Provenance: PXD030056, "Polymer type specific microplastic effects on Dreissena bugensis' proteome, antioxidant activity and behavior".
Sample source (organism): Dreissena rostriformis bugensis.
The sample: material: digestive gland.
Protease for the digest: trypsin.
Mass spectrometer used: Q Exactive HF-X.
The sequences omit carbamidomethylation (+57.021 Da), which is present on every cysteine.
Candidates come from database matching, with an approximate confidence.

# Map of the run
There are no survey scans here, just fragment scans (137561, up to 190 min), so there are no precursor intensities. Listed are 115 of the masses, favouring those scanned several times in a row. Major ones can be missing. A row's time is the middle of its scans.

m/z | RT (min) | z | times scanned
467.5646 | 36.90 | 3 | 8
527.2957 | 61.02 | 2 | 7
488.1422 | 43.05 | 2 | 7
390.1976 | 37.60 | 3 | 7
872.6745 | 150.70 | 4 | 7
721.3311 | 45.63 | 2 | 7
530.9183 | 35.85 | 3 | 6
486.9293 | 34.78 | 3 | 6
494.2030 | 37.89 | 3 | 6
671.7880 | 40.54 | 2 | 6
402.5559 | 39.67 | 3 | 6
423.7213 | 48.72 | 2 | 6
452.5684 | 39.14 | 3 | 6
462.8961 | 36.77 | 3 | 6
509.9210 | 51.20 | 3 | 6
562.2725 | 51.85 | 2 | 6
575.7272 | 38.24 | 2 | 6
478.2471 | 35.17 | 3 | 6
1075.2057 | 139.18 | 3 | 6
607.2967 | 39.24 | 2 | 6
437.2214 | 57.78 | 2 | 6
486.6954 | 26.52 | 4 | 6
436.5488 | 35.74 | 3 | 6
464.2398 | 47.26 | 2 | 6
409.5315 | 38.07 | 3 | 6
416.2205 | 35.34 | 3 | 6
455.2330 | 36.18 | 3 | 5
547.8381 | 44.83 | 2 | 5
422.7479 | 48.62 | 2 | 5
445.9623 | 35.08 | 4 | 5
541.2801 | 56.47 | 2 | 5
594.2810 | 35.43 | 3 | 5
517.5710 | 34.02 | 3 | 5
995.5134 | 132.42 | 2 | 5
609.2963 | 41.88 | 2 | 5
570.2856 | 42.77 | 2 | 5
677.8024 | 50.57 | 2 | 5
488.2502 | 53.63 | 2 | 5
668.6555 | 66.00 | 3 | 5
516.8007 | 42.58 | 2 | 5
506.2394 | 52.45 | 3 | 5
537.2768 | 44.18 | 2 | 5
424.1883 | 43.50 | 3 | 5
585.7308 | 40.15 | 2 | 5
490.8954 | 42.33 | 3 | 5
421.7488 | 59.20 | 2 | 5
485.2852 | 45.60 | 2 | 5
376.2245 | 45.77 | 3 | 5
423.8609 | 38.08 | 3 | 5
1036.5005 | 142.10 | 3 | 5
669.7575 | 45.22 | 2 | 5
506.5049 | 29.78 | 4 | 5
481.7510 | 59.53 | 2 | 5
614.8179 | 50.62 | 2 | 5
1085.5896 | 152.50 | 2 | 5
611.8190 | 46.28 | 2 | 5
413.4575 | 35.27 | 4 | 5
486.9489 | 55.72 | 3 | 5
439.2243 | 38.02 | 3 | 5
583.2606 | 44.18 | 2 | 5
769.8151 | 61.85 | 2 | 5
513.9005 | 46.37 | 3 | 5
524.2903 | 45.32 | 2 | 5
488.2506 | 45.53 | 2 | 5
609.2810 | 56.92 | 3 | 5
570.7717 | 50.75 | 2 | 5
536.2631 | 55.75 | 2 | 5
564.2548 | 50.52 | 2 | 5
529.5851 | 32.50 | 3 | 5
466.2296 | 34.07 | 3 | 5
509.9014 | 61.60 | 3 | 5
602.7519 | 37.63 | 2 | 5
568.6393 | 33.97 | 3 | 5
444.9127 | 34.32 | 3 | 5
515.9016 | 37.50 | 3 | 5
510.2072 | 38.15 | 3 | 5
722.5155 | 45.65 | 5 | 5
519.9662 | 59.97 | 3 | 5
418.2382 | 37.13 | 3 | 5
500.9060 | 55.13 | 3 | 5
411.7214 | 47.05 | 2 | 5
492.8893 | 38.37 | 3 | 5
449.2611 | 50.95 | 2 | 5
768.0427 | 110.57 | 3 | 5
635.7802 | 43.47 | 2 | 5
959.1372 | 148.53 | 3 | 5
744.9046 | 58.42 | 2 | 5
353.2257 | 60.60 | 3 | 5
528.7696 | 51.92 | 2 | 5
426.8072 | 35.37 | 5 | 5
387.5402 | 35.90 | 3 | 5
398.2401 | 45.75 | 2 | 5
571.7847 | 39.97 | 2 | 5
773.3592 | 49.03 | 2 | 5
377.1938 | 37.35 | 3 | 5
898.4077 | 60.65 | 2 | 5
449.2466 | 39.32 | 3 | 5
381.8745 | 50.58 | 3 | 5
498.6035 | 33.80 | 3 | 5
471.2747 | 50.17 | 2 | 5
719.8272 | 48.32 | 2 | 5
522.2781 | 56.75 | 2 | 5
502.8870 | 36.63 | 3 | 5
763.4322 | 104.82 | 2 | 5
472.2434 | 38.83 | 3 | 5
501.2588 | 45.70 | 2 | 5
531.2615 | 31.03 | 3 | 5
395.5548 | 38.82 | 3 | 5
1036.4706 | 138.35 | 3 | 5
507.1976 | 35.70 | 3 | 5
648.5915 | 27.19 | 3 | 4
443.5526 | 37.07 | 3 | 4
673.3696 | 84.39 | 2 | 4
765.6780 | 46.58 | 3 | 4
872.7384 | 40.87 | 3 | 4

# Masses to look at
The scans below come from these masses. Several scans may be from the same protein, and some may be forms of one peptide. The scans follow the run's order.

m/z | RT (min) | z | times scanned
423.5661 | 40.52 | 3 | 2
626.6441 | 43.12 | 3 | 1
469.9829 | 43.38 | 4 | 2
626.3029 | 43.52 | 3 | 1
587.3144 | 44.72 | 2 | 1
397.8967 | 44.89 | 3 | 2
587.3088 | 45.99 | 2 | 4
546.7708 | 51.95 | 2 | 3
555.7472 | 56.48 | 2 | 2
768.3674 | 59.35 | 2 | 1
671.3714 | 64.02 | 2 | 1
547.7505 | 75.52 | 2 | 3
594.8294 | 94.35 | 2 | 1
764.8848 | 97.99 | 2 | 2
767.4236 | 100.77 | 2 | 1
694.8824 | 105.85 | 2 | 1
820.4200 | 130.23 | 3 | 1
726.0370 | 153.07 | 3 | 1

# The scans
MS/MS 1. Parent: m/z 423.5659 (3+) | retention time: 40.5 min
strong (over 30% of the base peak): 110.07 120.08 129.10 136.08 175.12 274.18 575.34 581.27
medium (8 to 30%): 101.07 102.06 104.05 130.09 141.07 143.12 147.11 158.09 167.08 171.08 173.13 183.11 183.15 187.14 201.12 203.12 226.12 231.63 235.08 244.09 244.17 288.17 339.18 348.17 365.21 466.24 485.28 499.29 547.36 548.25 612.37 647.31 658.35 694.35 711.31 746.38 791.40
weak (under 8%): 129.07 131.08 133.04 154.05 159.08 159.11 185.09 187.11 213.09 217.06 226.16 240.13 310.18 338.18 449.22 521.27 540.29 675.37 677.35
Peak annotations: 175.12: y1+; 338.18: y2+; 466.24: y3+; 581.27: y4+; 694.35: y5+; 365.21: b3+; 183.11: b3++; 231.63: b4++; 575.34: b5+; 288.17: b5++; 158.09: y1-NH3+; 449.22: y3-NH3+; 101.07: imm Q; 110.07: imm H; 136.08: imm Y
Candidate sequences:
#1 HRAPLIDQYR - very high, 99%
Source protein: a variant or close relative of Coiled-coil domain-containing protein 22 homolog (DPMN_115673, A0A9D4KMD1, Dreissena polymorpha)

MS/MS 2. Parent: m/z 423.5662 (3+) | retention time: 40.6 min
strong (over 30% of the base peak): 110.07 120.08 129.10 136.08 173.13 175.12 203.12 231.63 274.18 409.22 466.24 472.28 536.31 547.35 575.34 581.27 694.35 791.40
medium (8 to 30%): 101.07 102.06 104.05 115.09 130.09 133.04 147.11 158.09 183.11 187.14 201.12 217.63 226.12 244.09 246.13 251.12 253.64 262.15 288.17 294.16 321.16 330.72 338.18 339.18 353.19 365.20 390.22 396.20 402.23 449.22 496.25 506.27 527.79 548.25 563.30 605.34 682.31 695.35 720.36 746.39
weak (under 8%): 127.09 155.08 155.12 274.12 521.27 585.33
Same precursor as scan 1 and at about the same time. The peaks in common include that scan's b4++, b5+, b5++, y1+, y2+, y3+, y4+ and y5+.
Peak annotations: 175.12: y1+; 338.18: y2+; 466.24: y3+; 581.27: y4+; 694.35: y5+; 294.16: b2+; 365.20: b3+; 183.11: b3++; 231.63: b4++; 575.34: b5+; 288.17: b5++; 402.23: b7++; 158.09: y1-NH3+; 321.16: y2-NH3+; 449.22: y3-NH3+; 547.35: a5+; 101.07: imm Q; 110.07: imm H; 136.08: imm Y
Candidate sequences:
#1 HRAPLIDQYR - very high, 99%
Source protein: a variant or close relative of Coiled-coil domain-containing protein 22 homolog (DPMN_115673, A0A9D4KMD1, Dreissena polymorpha)

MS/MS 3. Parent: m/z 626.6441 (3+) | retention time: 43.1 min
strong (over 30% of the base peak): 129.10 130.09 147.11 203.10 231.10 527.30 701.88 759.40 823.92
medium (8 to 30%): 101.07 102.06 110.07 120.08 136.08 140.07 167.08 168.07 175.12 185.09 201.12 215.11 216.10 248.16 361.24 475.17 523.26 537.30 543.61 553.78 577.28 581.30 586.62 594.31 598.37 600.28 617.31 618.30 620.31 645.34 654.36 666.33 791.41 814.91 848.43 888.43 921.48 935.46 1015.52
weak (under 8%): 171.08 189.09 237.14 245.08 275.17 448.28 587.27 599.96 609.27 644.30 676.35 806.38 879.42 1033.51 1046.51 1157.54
Peak annotations: 147.11: y1+; 248.16: y2+; 361.24: y3+; 1033.51: y8+; 581.30: y9++; 645.34: y10++; 701.88: y11++; 759.40: y12++; 823.92: y13++; 888.43: y14++; 231.10: b2+; 475.17: b4+; 129.10: y1-H2O+; 130.09: y1-NH3+; 237.14: y4-NH3++; 814.91: y13-H2O++; 879.42: y14-H2O++; 806.38: b13-H2O++; 203.10: a2+; 620.31: precursor-H2O+++; 245.08: internal ED; 101.07: imm Q; 102.06: imm E
Candidate sequences:
#1 TEEDIQKEREEELTK isolated at M+1 - very high, 99%
Source protein: Coiled-coil domain-containing protein 22 homolog (DPMN_115673, A0A9D4KMD1, Dreissena polymorpha)

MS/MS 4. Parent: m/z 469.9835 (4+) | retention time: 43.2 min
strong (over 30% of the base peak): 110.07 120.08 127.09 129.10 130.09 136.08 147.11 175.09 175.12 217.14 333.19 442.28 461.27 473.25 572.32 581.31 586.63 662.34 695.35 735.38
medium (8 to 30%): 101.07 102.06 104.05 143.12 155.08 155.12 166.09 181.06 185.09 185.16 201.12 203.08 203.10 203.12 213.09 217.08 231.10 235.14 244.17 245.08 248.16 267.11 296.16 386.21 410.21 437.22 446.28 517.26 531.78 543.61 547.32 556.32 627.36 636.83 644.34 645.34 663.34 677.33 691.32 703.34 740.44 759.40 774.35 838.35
Peak annotations: 147.11: y1+; 248.16: y2+; 517.26: y8++; 581.31: y9++; 645.34: y10++; 759.40: y12++; 231.10: b2+; 129.10: y1-H2O+; 130.09: y1-NH3+; 636.83: y10-NH3++; 213.09: b2-H2O+; 203.10: a2+; 101.07: imm Q; 102.06: imm E
Candidate sequences:
#1 TEEDIQKEREEELTK - very high, 99%
Source protein: Coiled-coil domain-containing protein 22 homolog (DPMN_115673, A0A9D4KMD1, Dreissena polymorpha)

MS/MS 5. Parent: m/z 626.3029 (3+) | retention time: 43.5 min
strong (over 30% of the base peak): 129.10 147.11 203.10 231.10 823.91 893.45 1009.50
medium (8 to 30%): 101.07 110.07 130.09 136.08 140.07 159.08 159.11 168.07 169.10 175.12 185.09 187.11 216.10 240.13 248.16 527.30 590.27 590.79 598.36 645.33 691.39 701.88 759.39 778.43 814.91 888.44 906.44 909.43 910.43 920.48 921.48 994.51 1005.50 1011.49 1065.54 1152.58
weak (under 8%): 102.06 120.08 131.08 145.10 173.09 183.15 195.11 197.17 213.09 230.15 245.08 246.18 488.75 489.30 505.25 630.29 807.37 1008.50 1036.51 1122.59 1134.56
Same neutral mass as scan 4, at another charge and at about the same time. Recurring here: scan 4's b2+, y1+, y2+, y10++ and y12++.
Peak annotations: 147.11: y1+; 248.16: y2+; 645.33: y10++; 701.88: y11++; 759.39: y12++; 823.91: y13++; 888.44: y14++; 231.10: b2+; 129.10: y1-H2O+; 130.09: y1-NH3+; 230.15: y2-H2O+; 814.91: y13-H2O++; 213.09: b2-H2O+; 203.10: a2+; 101.07: imm Q; 102.06: imm E
Candidate sequences:
#1 TEEDIQKEREEELTK - high, 90%
Source protein: Coiled-coil domain-containing protein 22 homolog (DPMN_115673, A0A9D4KMD1, Dreissena polymorpha)

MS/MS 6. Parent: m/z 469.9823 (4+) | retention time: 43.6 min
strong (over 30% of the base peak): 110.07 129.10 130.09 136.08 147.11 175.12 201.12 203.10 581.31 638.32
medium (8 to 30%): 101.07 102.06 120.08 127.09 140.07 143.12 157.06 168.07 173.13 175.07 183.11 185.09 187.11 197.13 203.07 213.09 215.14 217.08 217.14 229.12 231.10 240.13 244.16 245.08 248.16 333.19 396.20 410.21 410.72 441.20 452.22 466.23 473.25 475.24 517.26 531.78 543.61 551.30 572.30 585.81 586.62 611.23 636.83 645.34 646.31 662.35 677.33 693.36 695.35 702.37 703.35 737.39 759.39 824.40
The same precursor as scan 4 and at about the same time. Shared peaks include that scan's b2+, y1+, y2+, y8++, y9++, y10++ and y12++.
Peak annotations: 147.11: y1+; 248.16: y2+; 517.26: y8++; 581.31: y9++; 645.34: y10++; 759.39: y12++; 231.10: b2+; 129.10: y1-H2O+; 130.09: y1-NH3+; 572.30: y9-H2O++; 636.83: y10-NH3++; 693.36: y11-NH3++; 213.09: b2-H2O+; 203.10: a2+; 101.07: imm Q; 102.06: imm E
Candidate sequences:
#1 TEEDIQKEREEELTK - very high, 99%
Source protein: Coiled-coil domain-containing protein 22 homolog (DPMN_115673, A0A9D4KMD1, Dreissena polymorpha)

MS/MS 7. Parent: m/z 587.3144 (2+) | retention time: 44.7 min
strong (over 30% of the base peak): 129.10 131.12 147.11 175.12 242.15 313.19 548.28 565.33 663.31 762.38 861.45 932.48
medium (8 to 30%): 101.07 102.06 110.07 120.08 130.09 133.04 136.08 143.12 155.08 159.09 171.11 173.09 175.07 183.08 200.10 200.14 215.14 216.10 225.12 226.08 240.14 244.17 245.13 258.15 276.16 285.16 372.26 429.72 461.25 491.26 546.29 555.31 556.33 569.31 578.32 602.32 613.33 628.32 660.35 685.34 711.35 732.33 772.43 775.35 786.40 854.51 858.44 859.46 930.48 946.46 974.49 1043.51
Peak annotations: 175.12: y1+; 461.25: y4+; 548.28: y5+; 663.31: y6+; 762.38: y7+; 861.45: y8+; 932.48: y9+; 242.15: b2+; 313.19: b3+; 1043.51: y10-NH3+; 225.12: b2-NH3+; 101.07: imm Q
Candidate sequences:
#1 LQAVVDSSAQR - very high, 99%
Source protein: Coiled-coil domain-containing protein 22 homolog (DPMN_115673, A0A9D4KMD1, Dreissena polymorpha)

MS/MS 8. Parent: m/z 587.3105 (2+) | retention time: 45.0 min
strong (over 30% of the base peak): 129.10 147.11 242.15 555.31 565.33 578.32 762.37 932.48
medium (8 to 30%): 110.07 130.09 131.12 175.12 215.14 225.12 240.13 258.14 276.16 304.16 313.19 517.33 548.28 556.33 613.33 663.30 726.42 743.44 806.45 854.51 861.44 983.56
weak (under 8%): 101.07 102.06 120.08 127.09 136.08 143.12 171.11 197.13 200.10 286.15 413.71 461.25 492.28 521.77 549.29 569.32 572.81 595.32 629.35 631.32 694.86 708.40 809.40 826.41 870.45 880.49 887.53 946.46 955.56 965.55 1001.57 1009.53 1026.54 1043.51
Same precursor as scan 7 and at about the same time. The peaks in common include that scan's b3+, y1+, y4+, y5+, y6+, y7+, y8+ and y9+.
Peak annotations: 175.12: y1+; 461.25: y4+; 548.28: y5+; 663.30: y6+; 762.37: y7+; 861.44: y8+; 932.48: y9+; 242.15: b2+; 313.19: b3+; 286.15: y2-NH3+; 1043.51: y10-NH3+; 521.77: y10-H2O++; 225.12: b2-NH3+; 101.07: imm Q
Candidate sequences:
#1 LQAVVDSSAQR - high, 90%
Source protein: Coiled-coil domain-containing protein 22 homolog (DPMN_115673, A0A9D4KMD1, Dreissena polymorpha)

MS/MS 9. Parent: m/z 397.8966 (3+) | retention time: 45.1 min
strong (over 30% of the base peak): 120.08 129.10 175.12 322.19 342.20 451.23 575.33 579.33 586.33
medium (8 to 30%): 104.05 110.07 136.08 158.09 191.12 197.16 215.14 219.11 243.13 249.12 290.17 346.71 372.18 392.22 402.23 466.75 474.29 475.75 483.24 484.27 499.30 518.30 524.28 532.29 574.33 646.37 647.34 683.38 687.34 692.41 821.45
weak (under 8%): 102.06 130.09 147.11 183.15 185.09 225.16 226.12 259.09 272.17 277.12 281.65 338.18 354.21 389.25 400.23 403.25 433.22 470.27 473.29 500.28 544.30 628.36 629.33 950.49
Peak annotations: 175.12: y1+; 322.19: y2+; 451.23: y3+; 226.12: y3++; 579.33: y4+; 290.17: y4++; 692.41: y5+; 346.71: y5++; 821.45: y6+; 950.49: y7+; 475.75: y7++; 532.29: y8++; 158.09: y1-NH3+; 433.22: y3-H2O+; 281.65: y4-NH3++; 466.75: y7-H2O++; 225.16: b2-NH3+; 354.21: b3-NH3+; 483.24: b4-NH3+; 392.22: precursor-NH3+++; 215.14: internal LE-CO; 243.13: internal LE; 249.12: internal EF-CO; 259.09: internal EE; 277.12: internal EF; 372.18: internal LEE; 518.30: internal IKEF; 102.06: imm E; 120.08: imm F
Candidate sequences:
#1 KLEEIKEFR - very high, 99%
Source protein: Coiled-coil domain-containing protein 22 homolog (DPMN_115673, A0A9D4KMD1, Dreissena polymorpha)

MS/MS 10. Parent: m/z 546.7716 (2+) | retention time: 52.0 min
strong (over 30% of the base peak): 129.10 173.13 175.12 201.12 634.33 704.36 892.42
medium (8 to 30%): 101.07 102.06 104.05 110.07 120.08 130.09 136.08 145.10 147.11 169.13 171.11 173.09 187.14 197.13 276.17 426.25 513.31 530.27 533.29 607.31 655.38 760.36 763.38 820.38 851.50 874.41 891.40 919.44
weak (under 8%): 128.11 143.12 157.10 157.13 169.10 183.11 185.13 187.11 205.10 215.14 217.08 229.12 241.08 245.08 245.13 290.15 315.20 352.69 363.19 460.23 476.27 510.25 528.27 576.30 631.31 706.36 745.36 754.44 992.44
Peak annotations: 175.12: y1+; 476.27: y4+; 533.29: y5+; 634.33: y6+; 763.38: y7+; 892.42: y8+; 201.12: b2+; 745.36: y7-H2O+; 874.41: y8-H2O+; 183.11: b2-H2O+; 173.13: a2+; 143.12: internal GI-CO; 171.11: internal GI; 229.12: internal VE; 102.06: imm E; 104.05: imm M
Candidate sequences:
#1 TVEETGGIMR - very high, 99%
Source protein: Coiled-coil domain-containing protein 22 homolog (DPMN_115673, A0A9D4KMD1, Dreissena polymorpha)

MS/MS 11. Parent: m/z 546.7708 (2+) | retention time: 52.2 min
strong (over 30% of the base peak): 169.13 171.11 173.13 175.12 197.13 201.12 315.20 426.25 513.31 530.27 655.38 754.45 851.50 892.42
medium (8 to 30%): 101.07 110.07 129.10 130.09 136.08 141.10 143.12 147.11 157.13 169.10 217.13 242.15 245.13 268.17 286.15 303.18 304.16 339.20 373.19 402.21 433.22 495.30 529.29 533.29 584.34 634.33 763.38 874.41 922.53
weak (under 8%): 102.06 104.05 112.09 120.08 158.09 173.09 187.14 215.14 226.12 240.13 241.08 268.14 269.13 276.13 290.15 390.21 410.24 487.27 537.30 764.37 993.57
Same precursor as scan 10 and at about the same time. The peaks in common include that scan's b2+, y1+, y5+, y6+, y7+ and y8+.
Peak annotations: 175.12: y1+; 533.29: y5+; 634.33: y6+; 763.38: y7+; 892.42: y8+; 201.12: b2+; 158.09: y1-NH3+; 373.19: y7-H2O++; 874.41: y8-H2O+; 173.13: a2+; 102.06: imm E; 104.05: imm M; 112.09: imm R-NH3
Candidate sequences:
#1 TVEETGGIMR - very high, 99%
Source protein: Coiled-coil domain-containing protein 22 homolog (DPMN_115673, A0A9D4KMD1, Dreissena polymorpha)

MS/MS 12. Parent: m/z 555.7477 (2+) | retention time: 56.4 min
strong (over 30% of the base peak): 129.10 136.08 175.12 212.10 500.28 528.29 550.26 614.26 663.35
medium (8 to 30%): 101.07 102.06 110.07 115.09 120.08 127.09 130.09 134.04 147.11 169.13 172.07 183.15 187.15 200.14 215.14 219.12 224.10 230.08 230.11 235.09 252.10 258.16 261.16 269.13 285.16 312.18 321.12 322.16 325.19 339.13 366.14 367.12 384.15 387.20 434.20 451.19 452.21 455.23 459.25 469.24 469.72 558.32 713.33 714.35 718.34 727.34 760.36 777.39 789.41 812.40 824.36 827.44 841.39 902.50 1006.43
Peak annotations: 175.12: y1+; 322.16: y2+; 451.19: y3+; 614.26: y4+; 727.34: y5+; 841.39: y6+; 469.72: y7++; 384.15: b4+; 258.16: y2-CH4SO+; 387.20: y3-CH4SO+; 550.26: y4-CH4SO+; 663.35: y5-CH4SO+; 777.39: y6-CH4SO+; 824.36: y6-NH3+; 252.10: b3-H2O+; 366.14: b4-H2O+; 367.12: b4-NH3+; 269.13: internal GPN; 325.19: internal PNI; 102.06: imm E; 136.08: imm Y
Candidate sequences:
#1 DGPNIYEM(ox)R - very high, 99%
Source protein: Uncharacterized protein (DPMN_010211, A0A9D4N1T4, Dreissena polymorpha)

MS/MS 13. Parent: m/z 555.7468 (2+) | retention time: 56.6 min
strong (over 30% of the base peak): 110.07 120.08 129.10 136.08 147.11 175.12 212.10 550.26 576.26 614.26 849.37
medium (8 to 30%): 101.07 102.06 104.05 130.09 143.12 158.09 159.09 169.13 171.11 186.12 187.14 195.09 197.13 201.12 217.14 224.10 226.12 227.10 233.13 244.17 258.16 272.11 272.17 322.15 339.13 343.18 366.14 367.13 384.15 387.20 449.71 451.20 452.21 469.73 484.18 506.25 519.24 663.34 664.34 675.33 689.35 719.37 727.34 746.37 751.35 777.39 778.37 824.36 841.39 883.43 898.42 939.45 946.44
The same precursor as scan 12 and at about the same time. The peaks in common include scan 12's b4+, y1+, y2+, y3+, y4+, y5+, y6+ and y7++.
Peak annotations: 175.12: y1+; 322.15: y2+; 451.20: y3+; 614.26: y4+; 727.34: y5+; 841.39: y6+; 469.73: y7++; 384.15: b4+; 158.09: y1-NH3+; 258.16: y2-CH4SO+; 387.20: y3-CH4SO+; 550.26: y4-CH4SO+; 663.34: y5-CH4SO+; 777.39: y6-CH4SO+; 824.36: y6-NH3+; 366.14: b4-H2O+; 367.13: b4-NH3+; 102.06: imm E; 104.05: imm M; 136.08: imm Y
Candidate sequences:
#1 DGPNIYEM(ox)R - very high, 99%
Source protein: Uncharacterized protein (DPMN_010211, A0A9D4N1T4, Dreissena polymorpha)

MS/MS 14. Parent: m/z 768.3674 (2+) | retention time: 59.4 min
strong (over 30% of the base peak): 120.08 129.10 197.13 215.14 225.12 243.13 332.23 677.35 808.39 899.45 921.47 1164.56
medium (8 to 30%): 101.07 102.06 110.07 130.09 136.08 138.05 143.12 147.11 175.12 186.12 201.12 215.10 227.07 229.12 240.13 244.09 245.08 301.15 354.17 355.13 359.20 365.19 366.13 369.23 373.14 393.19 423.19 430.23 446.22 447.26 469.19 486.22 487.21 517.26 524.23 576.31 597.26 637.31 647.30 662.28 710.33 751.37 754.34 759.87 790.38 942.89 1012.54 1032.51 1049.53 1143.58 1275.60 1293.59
Peak annotations: 147.11: y1+; 332.23: y3+; 447.26: y4+; 677.35: y6+; 808.39: y7+; 921.47: y8+; 1049.53: y9+; 1164.56: y10+; 1293.59: y11+; 647.30: y11++; 243.13: b2+; 487.21: b4+; 129.10: y1-H2O+; 130.09: y1-NH3+; 430.23: y4-NH3+; 790.38: y7-H2O+; 1032.51: y9-NH3+; 1275.60: y11-H2O+; 225.12: b2-H2O+; 354.17: b3-H2O+; 469.19: b4-H2O+; 597.26: b5-H2O+; 102.06: a1+; 215.14: a2+; 186.12: internal GK; 227.07: internal ED-H2O; 244.09: internal DQ; 245.08: internal ED; 301.15: internal DGK; 355.13: internal EDQ-H2O; 373.14: internal EDQ; 486.22: internal LEDQ; 101.07: imm Q
Candidate sequences:
#1 ELEDQIMTEDGKK - very high, 99%
Source protein: Coiled-coil domain-containing protein 22 homolog (DPMN_115673, A0A9D4KMD1, Dreissena polymorpha)

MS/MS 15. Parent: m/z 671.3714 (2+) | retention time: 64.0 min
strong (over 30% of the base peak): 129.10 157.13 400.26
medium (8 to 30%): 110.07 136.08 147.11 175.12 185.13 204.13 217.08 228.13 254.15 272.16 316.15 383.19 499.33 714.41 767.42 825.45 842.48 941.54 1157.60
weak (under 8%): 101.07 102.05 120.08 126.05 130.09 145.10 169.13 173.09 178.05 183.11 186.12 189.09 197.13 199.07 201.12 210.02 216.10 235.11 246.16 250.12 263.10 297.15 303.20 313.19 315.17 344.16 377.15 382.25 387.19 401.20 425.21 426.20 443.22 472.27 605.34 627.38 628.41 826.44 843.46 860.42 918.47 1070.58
Peak annotations: 147.11: y1+; 204.13: y2+; 303.20: y3+; 400.26: y4+; 499.33: y5+; 627.38: y6+; 714.41: y7+; 842.48: y8+; 941.54: y9+; 1070.58: y10+; 1157.60: y11+; 185.13: b2+; 272.16: b3+; 401.20: b4+; 129.10: y1-H2O+; 130.09: y1-NH3+; 186.12: y2-H2O+; 382.25: y4-H2O+; 825.45: y8-NH3+; 254.15: b3-H2O+; 383.19: b4-H2O+; 157.13: a2+; 169.13: internal VP-CO; 183.11: internal LS-H2O; 189.09: internal SE-CO; 197.13: internal VP; 199.07: internal SE-H2O; 201.12: internal LS; 216.10: internal QS; 217.08: internal SE; 228.13: internal VQ; 297.15: internal VQS-H2O; 315.17: internal VQS; 316.15: internal SEV; 344.16: internal QSQ; 443.22: internal VQSQ; 101.07: imm Q; 102.05: imm E
Candidate sequences:
#1 ALSEVQSQVPVGK - very high, 99%
Source protein: Coiled-coil domain-containing protein 22 homolog (DPMN_115673, A0A9D4KMD1, Dreissena polymorpha)

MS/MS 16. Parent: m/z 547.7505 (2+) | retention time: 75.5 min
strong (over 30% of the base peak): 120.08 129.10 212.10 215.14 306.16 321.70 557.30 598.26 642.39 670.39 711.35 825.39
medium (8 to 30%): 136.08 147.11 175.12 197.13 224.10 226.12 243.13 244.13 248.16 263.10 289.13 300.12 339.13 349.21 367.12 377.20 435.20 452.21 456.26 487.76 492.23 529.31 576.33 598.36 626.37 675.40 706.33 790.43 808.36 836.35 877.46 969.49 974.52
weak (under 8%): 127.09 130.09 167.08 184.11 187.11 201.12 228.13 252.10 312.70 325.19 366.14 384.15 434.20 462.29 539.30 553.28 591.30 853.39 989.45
Compared with scan 13, this peptide measures about 15.99 Da lighter. Recurring here: scan 13's b4+ and y1+. Shifted by that mass: that scan's y2+ to 306.16, y3+ to 435.20, y4+ to 598.26, y5+ to 711.35, y6+ to 825.39.
Peak annotations: 175.12: y1+; 306.16: y2+; 435.20: y3+; 598.26: y4+; 711.35: y5+; 825.39: y6+; 384.15: b4+; 289.13: y2-NH3+; 808.36: y6-NH3+; 252.10: b3-H2O+; 366.14: b4-H2O+; 367.12: b4-NH3+; 325.19: internal PNI; 136.08: imm Y
Candidate sequences:
#1 DGPNIYEMR - very high, 99%
Source protein: Uncharacterized protein (DPMN_010211, A0A9D4N1T4, Dreissena polymorpha)
Probable co-eluting peptide: ALRDTLPSDVNLTTK [z=3] - 147.11: y1+; 248.16: y2+; 349.21: y3+; 456.26: b4+; 462.29: y4+; 557.30: b5+; 576.33: y5+; 670.39: b6+; 675.40: y6+; 790.43: y7+; 877.46: y8+; 969.49: b9+; 974.52: y9+

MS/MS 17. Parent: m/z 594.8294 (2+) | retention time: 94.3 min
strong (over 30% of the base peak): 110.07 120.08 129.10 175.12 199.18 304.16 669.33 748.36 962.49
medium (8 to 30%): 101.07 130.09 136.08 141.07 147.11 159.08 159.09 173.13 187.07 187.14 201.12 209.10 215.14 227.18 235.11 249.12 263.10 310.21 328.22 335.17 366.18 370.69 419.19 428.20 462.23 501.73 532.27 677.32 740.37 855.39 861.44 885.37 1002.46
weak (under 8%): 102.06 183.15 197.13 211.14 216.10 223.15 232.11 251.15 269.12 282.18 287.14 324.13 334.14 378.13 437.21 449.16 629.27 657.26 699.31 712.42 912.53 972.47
Peak annotations: 147.11: y1+; 462.23: y3+; 677.32: y5+; 748.36: y6+; 861.44: y7+; 962.49: y8+; 227.18: b2+; 328.22: b3+; 129.10: y1-H2O+; 130.09: y1-NH3+; 310.21: b3-H2O+; 199.18: a2+; 269.12: internal ASQ-H2O; 287.14: internal ASQ; 101.07: imm Q; 102.06: imm E; 159.09: imm W
Candidate sequences:
#1 LLTLASQWEK - high, 90%
Source protein: Coiled-coil domain-containing protein 22 homolog (DPMN_115673, A0A9D4KMD1, Dreissena polymorpha)

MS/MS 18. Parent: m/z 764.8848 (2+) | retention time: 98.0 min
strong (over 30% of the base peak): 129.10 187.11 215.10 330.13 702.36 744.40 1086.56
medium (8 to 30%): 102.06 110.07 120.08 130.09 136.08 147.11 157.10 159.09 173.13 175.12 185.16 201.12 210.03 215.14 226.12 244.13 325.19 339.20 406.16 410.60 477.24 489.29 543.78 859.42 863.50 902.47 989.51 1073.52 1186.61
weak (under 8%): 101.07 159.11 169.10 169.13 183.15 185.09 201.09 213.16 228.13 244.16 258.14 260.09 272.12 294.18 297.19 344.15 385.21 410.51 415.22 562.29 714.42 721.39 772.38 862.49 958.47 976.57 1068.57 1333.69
Peak annotations: 147.11: y1+; 477.24: y5+; 702.36: y7+; 902.47: y9+; 989.51: y10+; 1086.56: y11+; 543.78: y11++; 215.10: b2+; 330.13: b3+; 129.10: y1-H2O+; 130.09: y1-NH3+; 201.12: y2-NH3+; 187.11: a2+; 157.10: internal PS-CO; 185.09: internal PS; 226.12: internal PQ; 272.12: internal PSS; 339.20: internal LPQ; 385.21: internal LPSS; 101.07: imm Q
Candidate sequences:
#1 DVDLPSSLPQGMAAK - very high, 99%
Source protein: Coiled-coil domain-containing protein 22 homolog (DPMN_115673, A0A9D4KMD1, Dreissena polymorpha)

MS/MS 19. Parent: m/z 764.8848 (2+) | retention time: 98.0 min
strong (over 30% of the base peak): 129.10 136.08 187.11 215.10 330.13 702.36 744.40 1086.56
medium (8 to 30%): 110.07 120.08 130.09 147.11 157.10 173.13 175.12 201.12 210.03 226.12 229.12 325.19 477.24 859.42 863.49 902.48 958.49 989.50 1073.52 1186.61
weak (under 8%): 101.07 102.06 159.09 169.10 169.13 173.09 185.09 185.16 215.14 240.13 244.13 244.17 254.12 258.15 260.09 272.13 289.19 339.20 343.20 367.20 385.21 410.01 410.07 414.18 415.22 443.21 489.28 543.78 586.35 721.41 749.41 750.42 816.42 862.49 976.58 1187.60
The same precursor as scan 18 and at about the same time. The peaks in common include that scan's b3+, y1+, y5+, y7+, y9+, y10+, y11+ and y11++.
Peak annotations: 147.11: y1+; 289.19: y3+; 477.24: y5+; 702.36: y7+; 902.48: y9+; 989.50: y10+; 1086.56: y11+; 543.78: y11++; 215.10: b2+; 330.13: b3+; 443.21: b4+; 129.10: y1-H2O+; 130.09: y1-NH3+; 201.12: y2-NH3+; 187.11: a2+; 415.22: a4+; 157.10: internal PS-CO; 185.09: internal PS; 226.12: internal PQ; 229.12: internal DL; 254.12: internal PSS-H2O; 272.13: internal PSS; 339.20: internal LPQ; 385.21: internal LPSS; 414.18: internal PQGM; 101.07: imm Q
Candidate sequences:
#1 DVDLPSSLPQGMAAK - very high, 99%
Source protein: Coiled-coil domain-containing protein 22 homolog (DPMN_115673, A0A9D4KMD1, Dreissena polymorpha)

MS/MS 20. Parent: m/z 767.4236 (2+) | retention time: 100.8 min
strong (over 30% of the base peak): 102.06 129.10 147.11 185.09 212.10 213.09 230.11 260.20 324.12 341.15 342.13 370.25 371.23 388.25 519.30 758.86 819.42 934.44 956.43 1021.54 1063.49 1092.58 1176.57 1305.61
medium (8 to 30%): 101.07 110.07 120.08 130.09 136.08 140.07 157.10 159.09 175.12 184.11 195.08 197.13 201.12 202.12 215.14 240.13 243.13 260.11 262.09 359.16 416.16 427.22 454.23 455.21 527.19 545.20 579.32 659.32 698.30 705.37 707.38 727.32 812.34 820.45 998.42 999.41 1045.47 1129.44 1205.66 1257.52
Peak annotations: 175.12: y1+; 579.32: y5+; 707.38: y6+; 1021.54: y9+; 1092.58: y10+; 1205.66: y11+; 157.10: b2+; 240.13: b3-H2O+; 129.10: a2+; 101.07: imm Q; 136.08: imm Y
Candidate sequences:
#1 VGTALASNLQALGYR - very high, 99%
Source protein: Coiled-coil domain-containing protein 22 homolog (DPMN_115673, A0A9D4KMD1, Dreissena polymorpha)
Probable co-eluting peptide: QTEIEDNWMQLK [z=2] - 147.11: y1+; 230.11: b2+; 260.20: y2+; 359.16: b3+; 388.25: y3+; 519.30: y4+; 705.37: y5+; 819.42: y6+; 934.44: y7+; 1063.49: y8+; 1176.57: y9+; 1305.61: y10+

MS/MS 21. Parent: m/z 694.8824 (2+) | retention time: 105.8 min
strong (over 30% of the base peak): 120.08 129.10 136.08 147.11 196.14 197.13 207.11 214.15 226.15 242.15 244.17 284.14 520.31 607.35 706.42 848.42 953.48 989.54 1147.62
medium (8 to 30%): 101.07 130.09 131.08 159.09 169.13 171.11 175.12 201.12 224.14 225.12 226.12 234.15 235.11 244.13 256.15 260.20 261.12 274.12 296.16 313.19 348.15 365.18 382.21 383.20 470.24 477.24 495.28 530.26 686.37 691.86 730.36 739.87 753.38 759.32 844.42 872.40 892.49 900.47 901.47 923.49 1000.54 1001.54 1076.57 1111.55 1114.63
Peak annotations: 147.11: y1+; 260.20: y2+; 520.31: y4+; 607.35: y5+; 706.42: y6+; 892.49: y7+; 989.54: y8+; 495.28: y8++; 1076.57: y9+; 1147.62: y10+; 242.15: b2+; 313.19: b3+; 129.10: y1-H2O+; 130.09: y1-NH3+; 224.14: b2-H2O+; 225.12: b2-NH3+; 296.16: b3-NH3+; 382.21: b4-H2O+; 1111.55: b10-H2O+; 101.07: a1+; 214.15: a2+; 686.37: precursor-NH3++; 256.15: internal PW-CO; 261.12: internal PY; 284.14: internal PW; 348.15: internal SPY; 470.24: internal SPWV; 136.08: imm Y; 159.09: imm W
Candidate sequences:
#1 QLASPWVSPYIK - very high, 99%
Source protein: Coiled-coil domain-containing protein 22 homolog (DPMN_115673, A0A9D4KMD1, Dreissena polymorpha)

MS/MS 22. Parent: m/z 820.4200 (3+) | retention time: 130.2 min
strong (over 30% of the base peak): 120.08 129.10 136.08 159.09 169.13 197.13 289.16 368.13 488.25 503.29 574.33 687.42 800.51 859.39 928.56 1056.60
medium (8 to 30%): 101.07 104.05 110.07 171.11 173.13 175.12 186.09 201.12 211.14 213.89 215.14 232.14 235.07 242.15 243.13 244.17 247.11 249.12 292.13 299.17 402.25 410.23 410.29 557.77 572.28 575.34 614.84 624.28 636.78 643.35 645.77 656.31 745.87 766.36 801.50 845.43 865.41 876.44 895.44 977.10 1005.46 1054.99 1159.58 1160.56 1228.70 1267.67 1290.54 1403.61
Peak annotations: 175.12: y1+; 232.14: y2+; 289.16: y3+; 402.25: y4+; 503.29: y5+; 574.33: y6+; 687.42: y7+; 800.51: y8+; 928.56: y9+; 1056.60: y10+; 572.28: b5+; 859.39: b8+; 1290.54: b12+; 645.77: b12++; 766.36: b14++; 636.78: b12-H2O++; 101.07: a1+; 171.11: internal IG; 197.13: internal TI-H2O; 215.14: internal TI; 242.15: internal LQ
Candidate sequences:
#1 QRSEASGE(me)TTNDLQQLLATIGGR - low, 50%
#2 QRSE(me)ASGETTNDLQQLLATIGGR - very low, 15%
#3 QR(me)SEASGETTNDLQQLLATIGGR - very low, 10%
#4 QRSEASGETTND(me)LQQLLATIGGR - very low, 5%
#5 something unlisted - very low, 20%
The site of the modification is ambiguous.
Source protein: a variant or close relative of Coiled-coil domain-containing protein 22 homolog (DPMN_115673, A0A9D4KMD1, Dreissena polymorpha)

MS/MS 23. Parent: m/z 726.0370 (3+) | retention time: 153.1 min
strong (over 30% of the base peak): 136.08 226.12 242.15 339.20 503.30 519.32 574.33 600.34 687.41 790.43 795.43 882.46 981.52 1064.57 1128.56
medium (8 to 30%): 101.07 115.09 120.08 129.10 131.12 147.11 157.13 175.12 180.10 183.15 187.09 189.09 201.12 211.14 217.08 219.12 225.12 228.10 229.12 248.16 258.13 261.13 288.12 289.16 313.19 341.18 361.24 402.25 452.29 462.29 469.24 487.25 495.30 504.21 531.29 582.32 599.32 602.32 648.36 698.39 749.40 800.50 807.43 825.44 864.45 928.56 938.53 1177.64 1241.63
Peak annotations: 175.12: y1+; 289.16: y3+; 402.25: y4+; 503.30: y5+; 574.33: y6+; 687.41: y7+; 800.50: y8+; 928.56: y9+; 217.08: b2+; 288.12: b3+; 189.09: a2+; 101.07: imm Q
Candidate sequences:
#1 SEALGDTTN(deam)DLQQLLATIGGR isolated at M+2 - moderate, 65%
#2 SEALGDTTNDLQ(deam)QLLATIGGR isolated at M+2 - very low, 20%
#3 something unlisted - very low, 15%
Source protein: Coiled-coil domain-containing protein 22 homolog (DPMN_115673, A0A9D4KMD1, Dreissena polymorpha)

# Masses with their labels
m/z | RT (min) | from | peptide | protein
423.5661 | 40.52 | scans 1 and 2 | HRAPLIDQYR | a variant or close relative of Coiled-coil domain-containing protein 22 homolog (A0A9D4KMD1)
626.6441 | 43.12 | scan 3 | TEEDIQKEREEELTK isolated at M+1 | Coiled-coil domain-containing protein 22 homolog (A0A9D4KMD1)
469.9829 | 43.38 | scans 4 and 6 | TEEDIQKEREEELTK | Coiled-coil domain-containing protein 22 homolog (A0A9D4KMD1)
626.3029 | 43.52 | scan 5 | TEEDIQKEREEELTK | Coiled-coil domain-containing protein 22 homolog (A0A9D4KMD1)
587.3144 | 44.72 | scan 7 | LQAVVDSSAQR | Coiled-coil domain-containing protein 22 homolog (A0A9D4KMD1)
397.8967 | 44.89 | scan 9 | KLEEIKEFR | Coiled-coil domain-containing protein 22 homolog (A0A9D4KMD1)
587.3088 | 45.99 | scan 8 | LQAVVDSSAQR | Coiled-coil domain-containing protein 22 homolog (A0A9D4KMD1)
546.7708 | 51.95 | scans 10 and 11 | TVEETGGIMR | Coiled-coil domain-containing protein 22 homolog (A0A9D4KMD1)
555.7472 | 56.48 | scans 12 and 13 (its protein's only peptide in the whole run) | DGPNIYEM(ox)R | Uncharacterized protein (A0A9D4N1T4) (rests on one peptide)
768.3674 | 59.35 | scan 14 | ELEDQIMTEDGKK | Coiled-coil domain-containing protein 22 homolog (A0A9D4KMD1)
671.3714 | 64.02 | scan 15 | ALSEVQSQVPVGK | Coiled-coil domain-containing protein 22 homolog (A0A9D4KMD1)
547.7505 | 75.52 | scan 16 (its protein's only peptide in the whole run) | DGPNIYEMR | Uncharacterized protein (A0A9D4N1T4) (rests on one peptide)
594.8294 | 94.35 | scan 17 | LLTLASQWEK | Coiled-coil domain-containing protein 22 homolog (A0A9D4KMD1)
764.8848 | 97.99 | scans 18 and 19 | DVDLPSSLPQGMAAK | Coiled-coil domain-containing protein 22 homolog (A0A9D4KMD1)
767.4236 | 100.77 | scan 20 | VGTALASNLQALGYR | Coiled-coil domain-containing protein 22 homolog (A0A9D4KMD1)
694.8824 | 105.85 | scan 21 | QLASPWVSPYIK | Coiled-coil domain-containing protein 22 homolog (A0A9D4KMD1)
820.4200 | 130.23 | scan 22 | QRSEASGE(me)TTNDLQQLLATIGGR (site uncertain) | a variant or close relative of Coiled-coil domain-containing protein 22 homolog (A0A9D4KMD1)
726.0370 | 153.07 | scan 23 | SEALGDTTN(deam)DLQQLLATIGGR isolated at M+2 (uncertain) | Coiled-coil domain-containing protein 22 homolog (A0A9D4KMD1)

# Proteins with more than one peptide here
- Scans 1, 2, 3, 4, 5, 6, 7, 8, 9, 10, 11, 14, 15, 17, 18, 19, 20, 21, 22 and 23: 13 peptides of Coiled-coil domain-containing protein 22 homolog (DPMN_115673, A0A9D4KMD1, Dreissena polymorpha) or of its close relatives.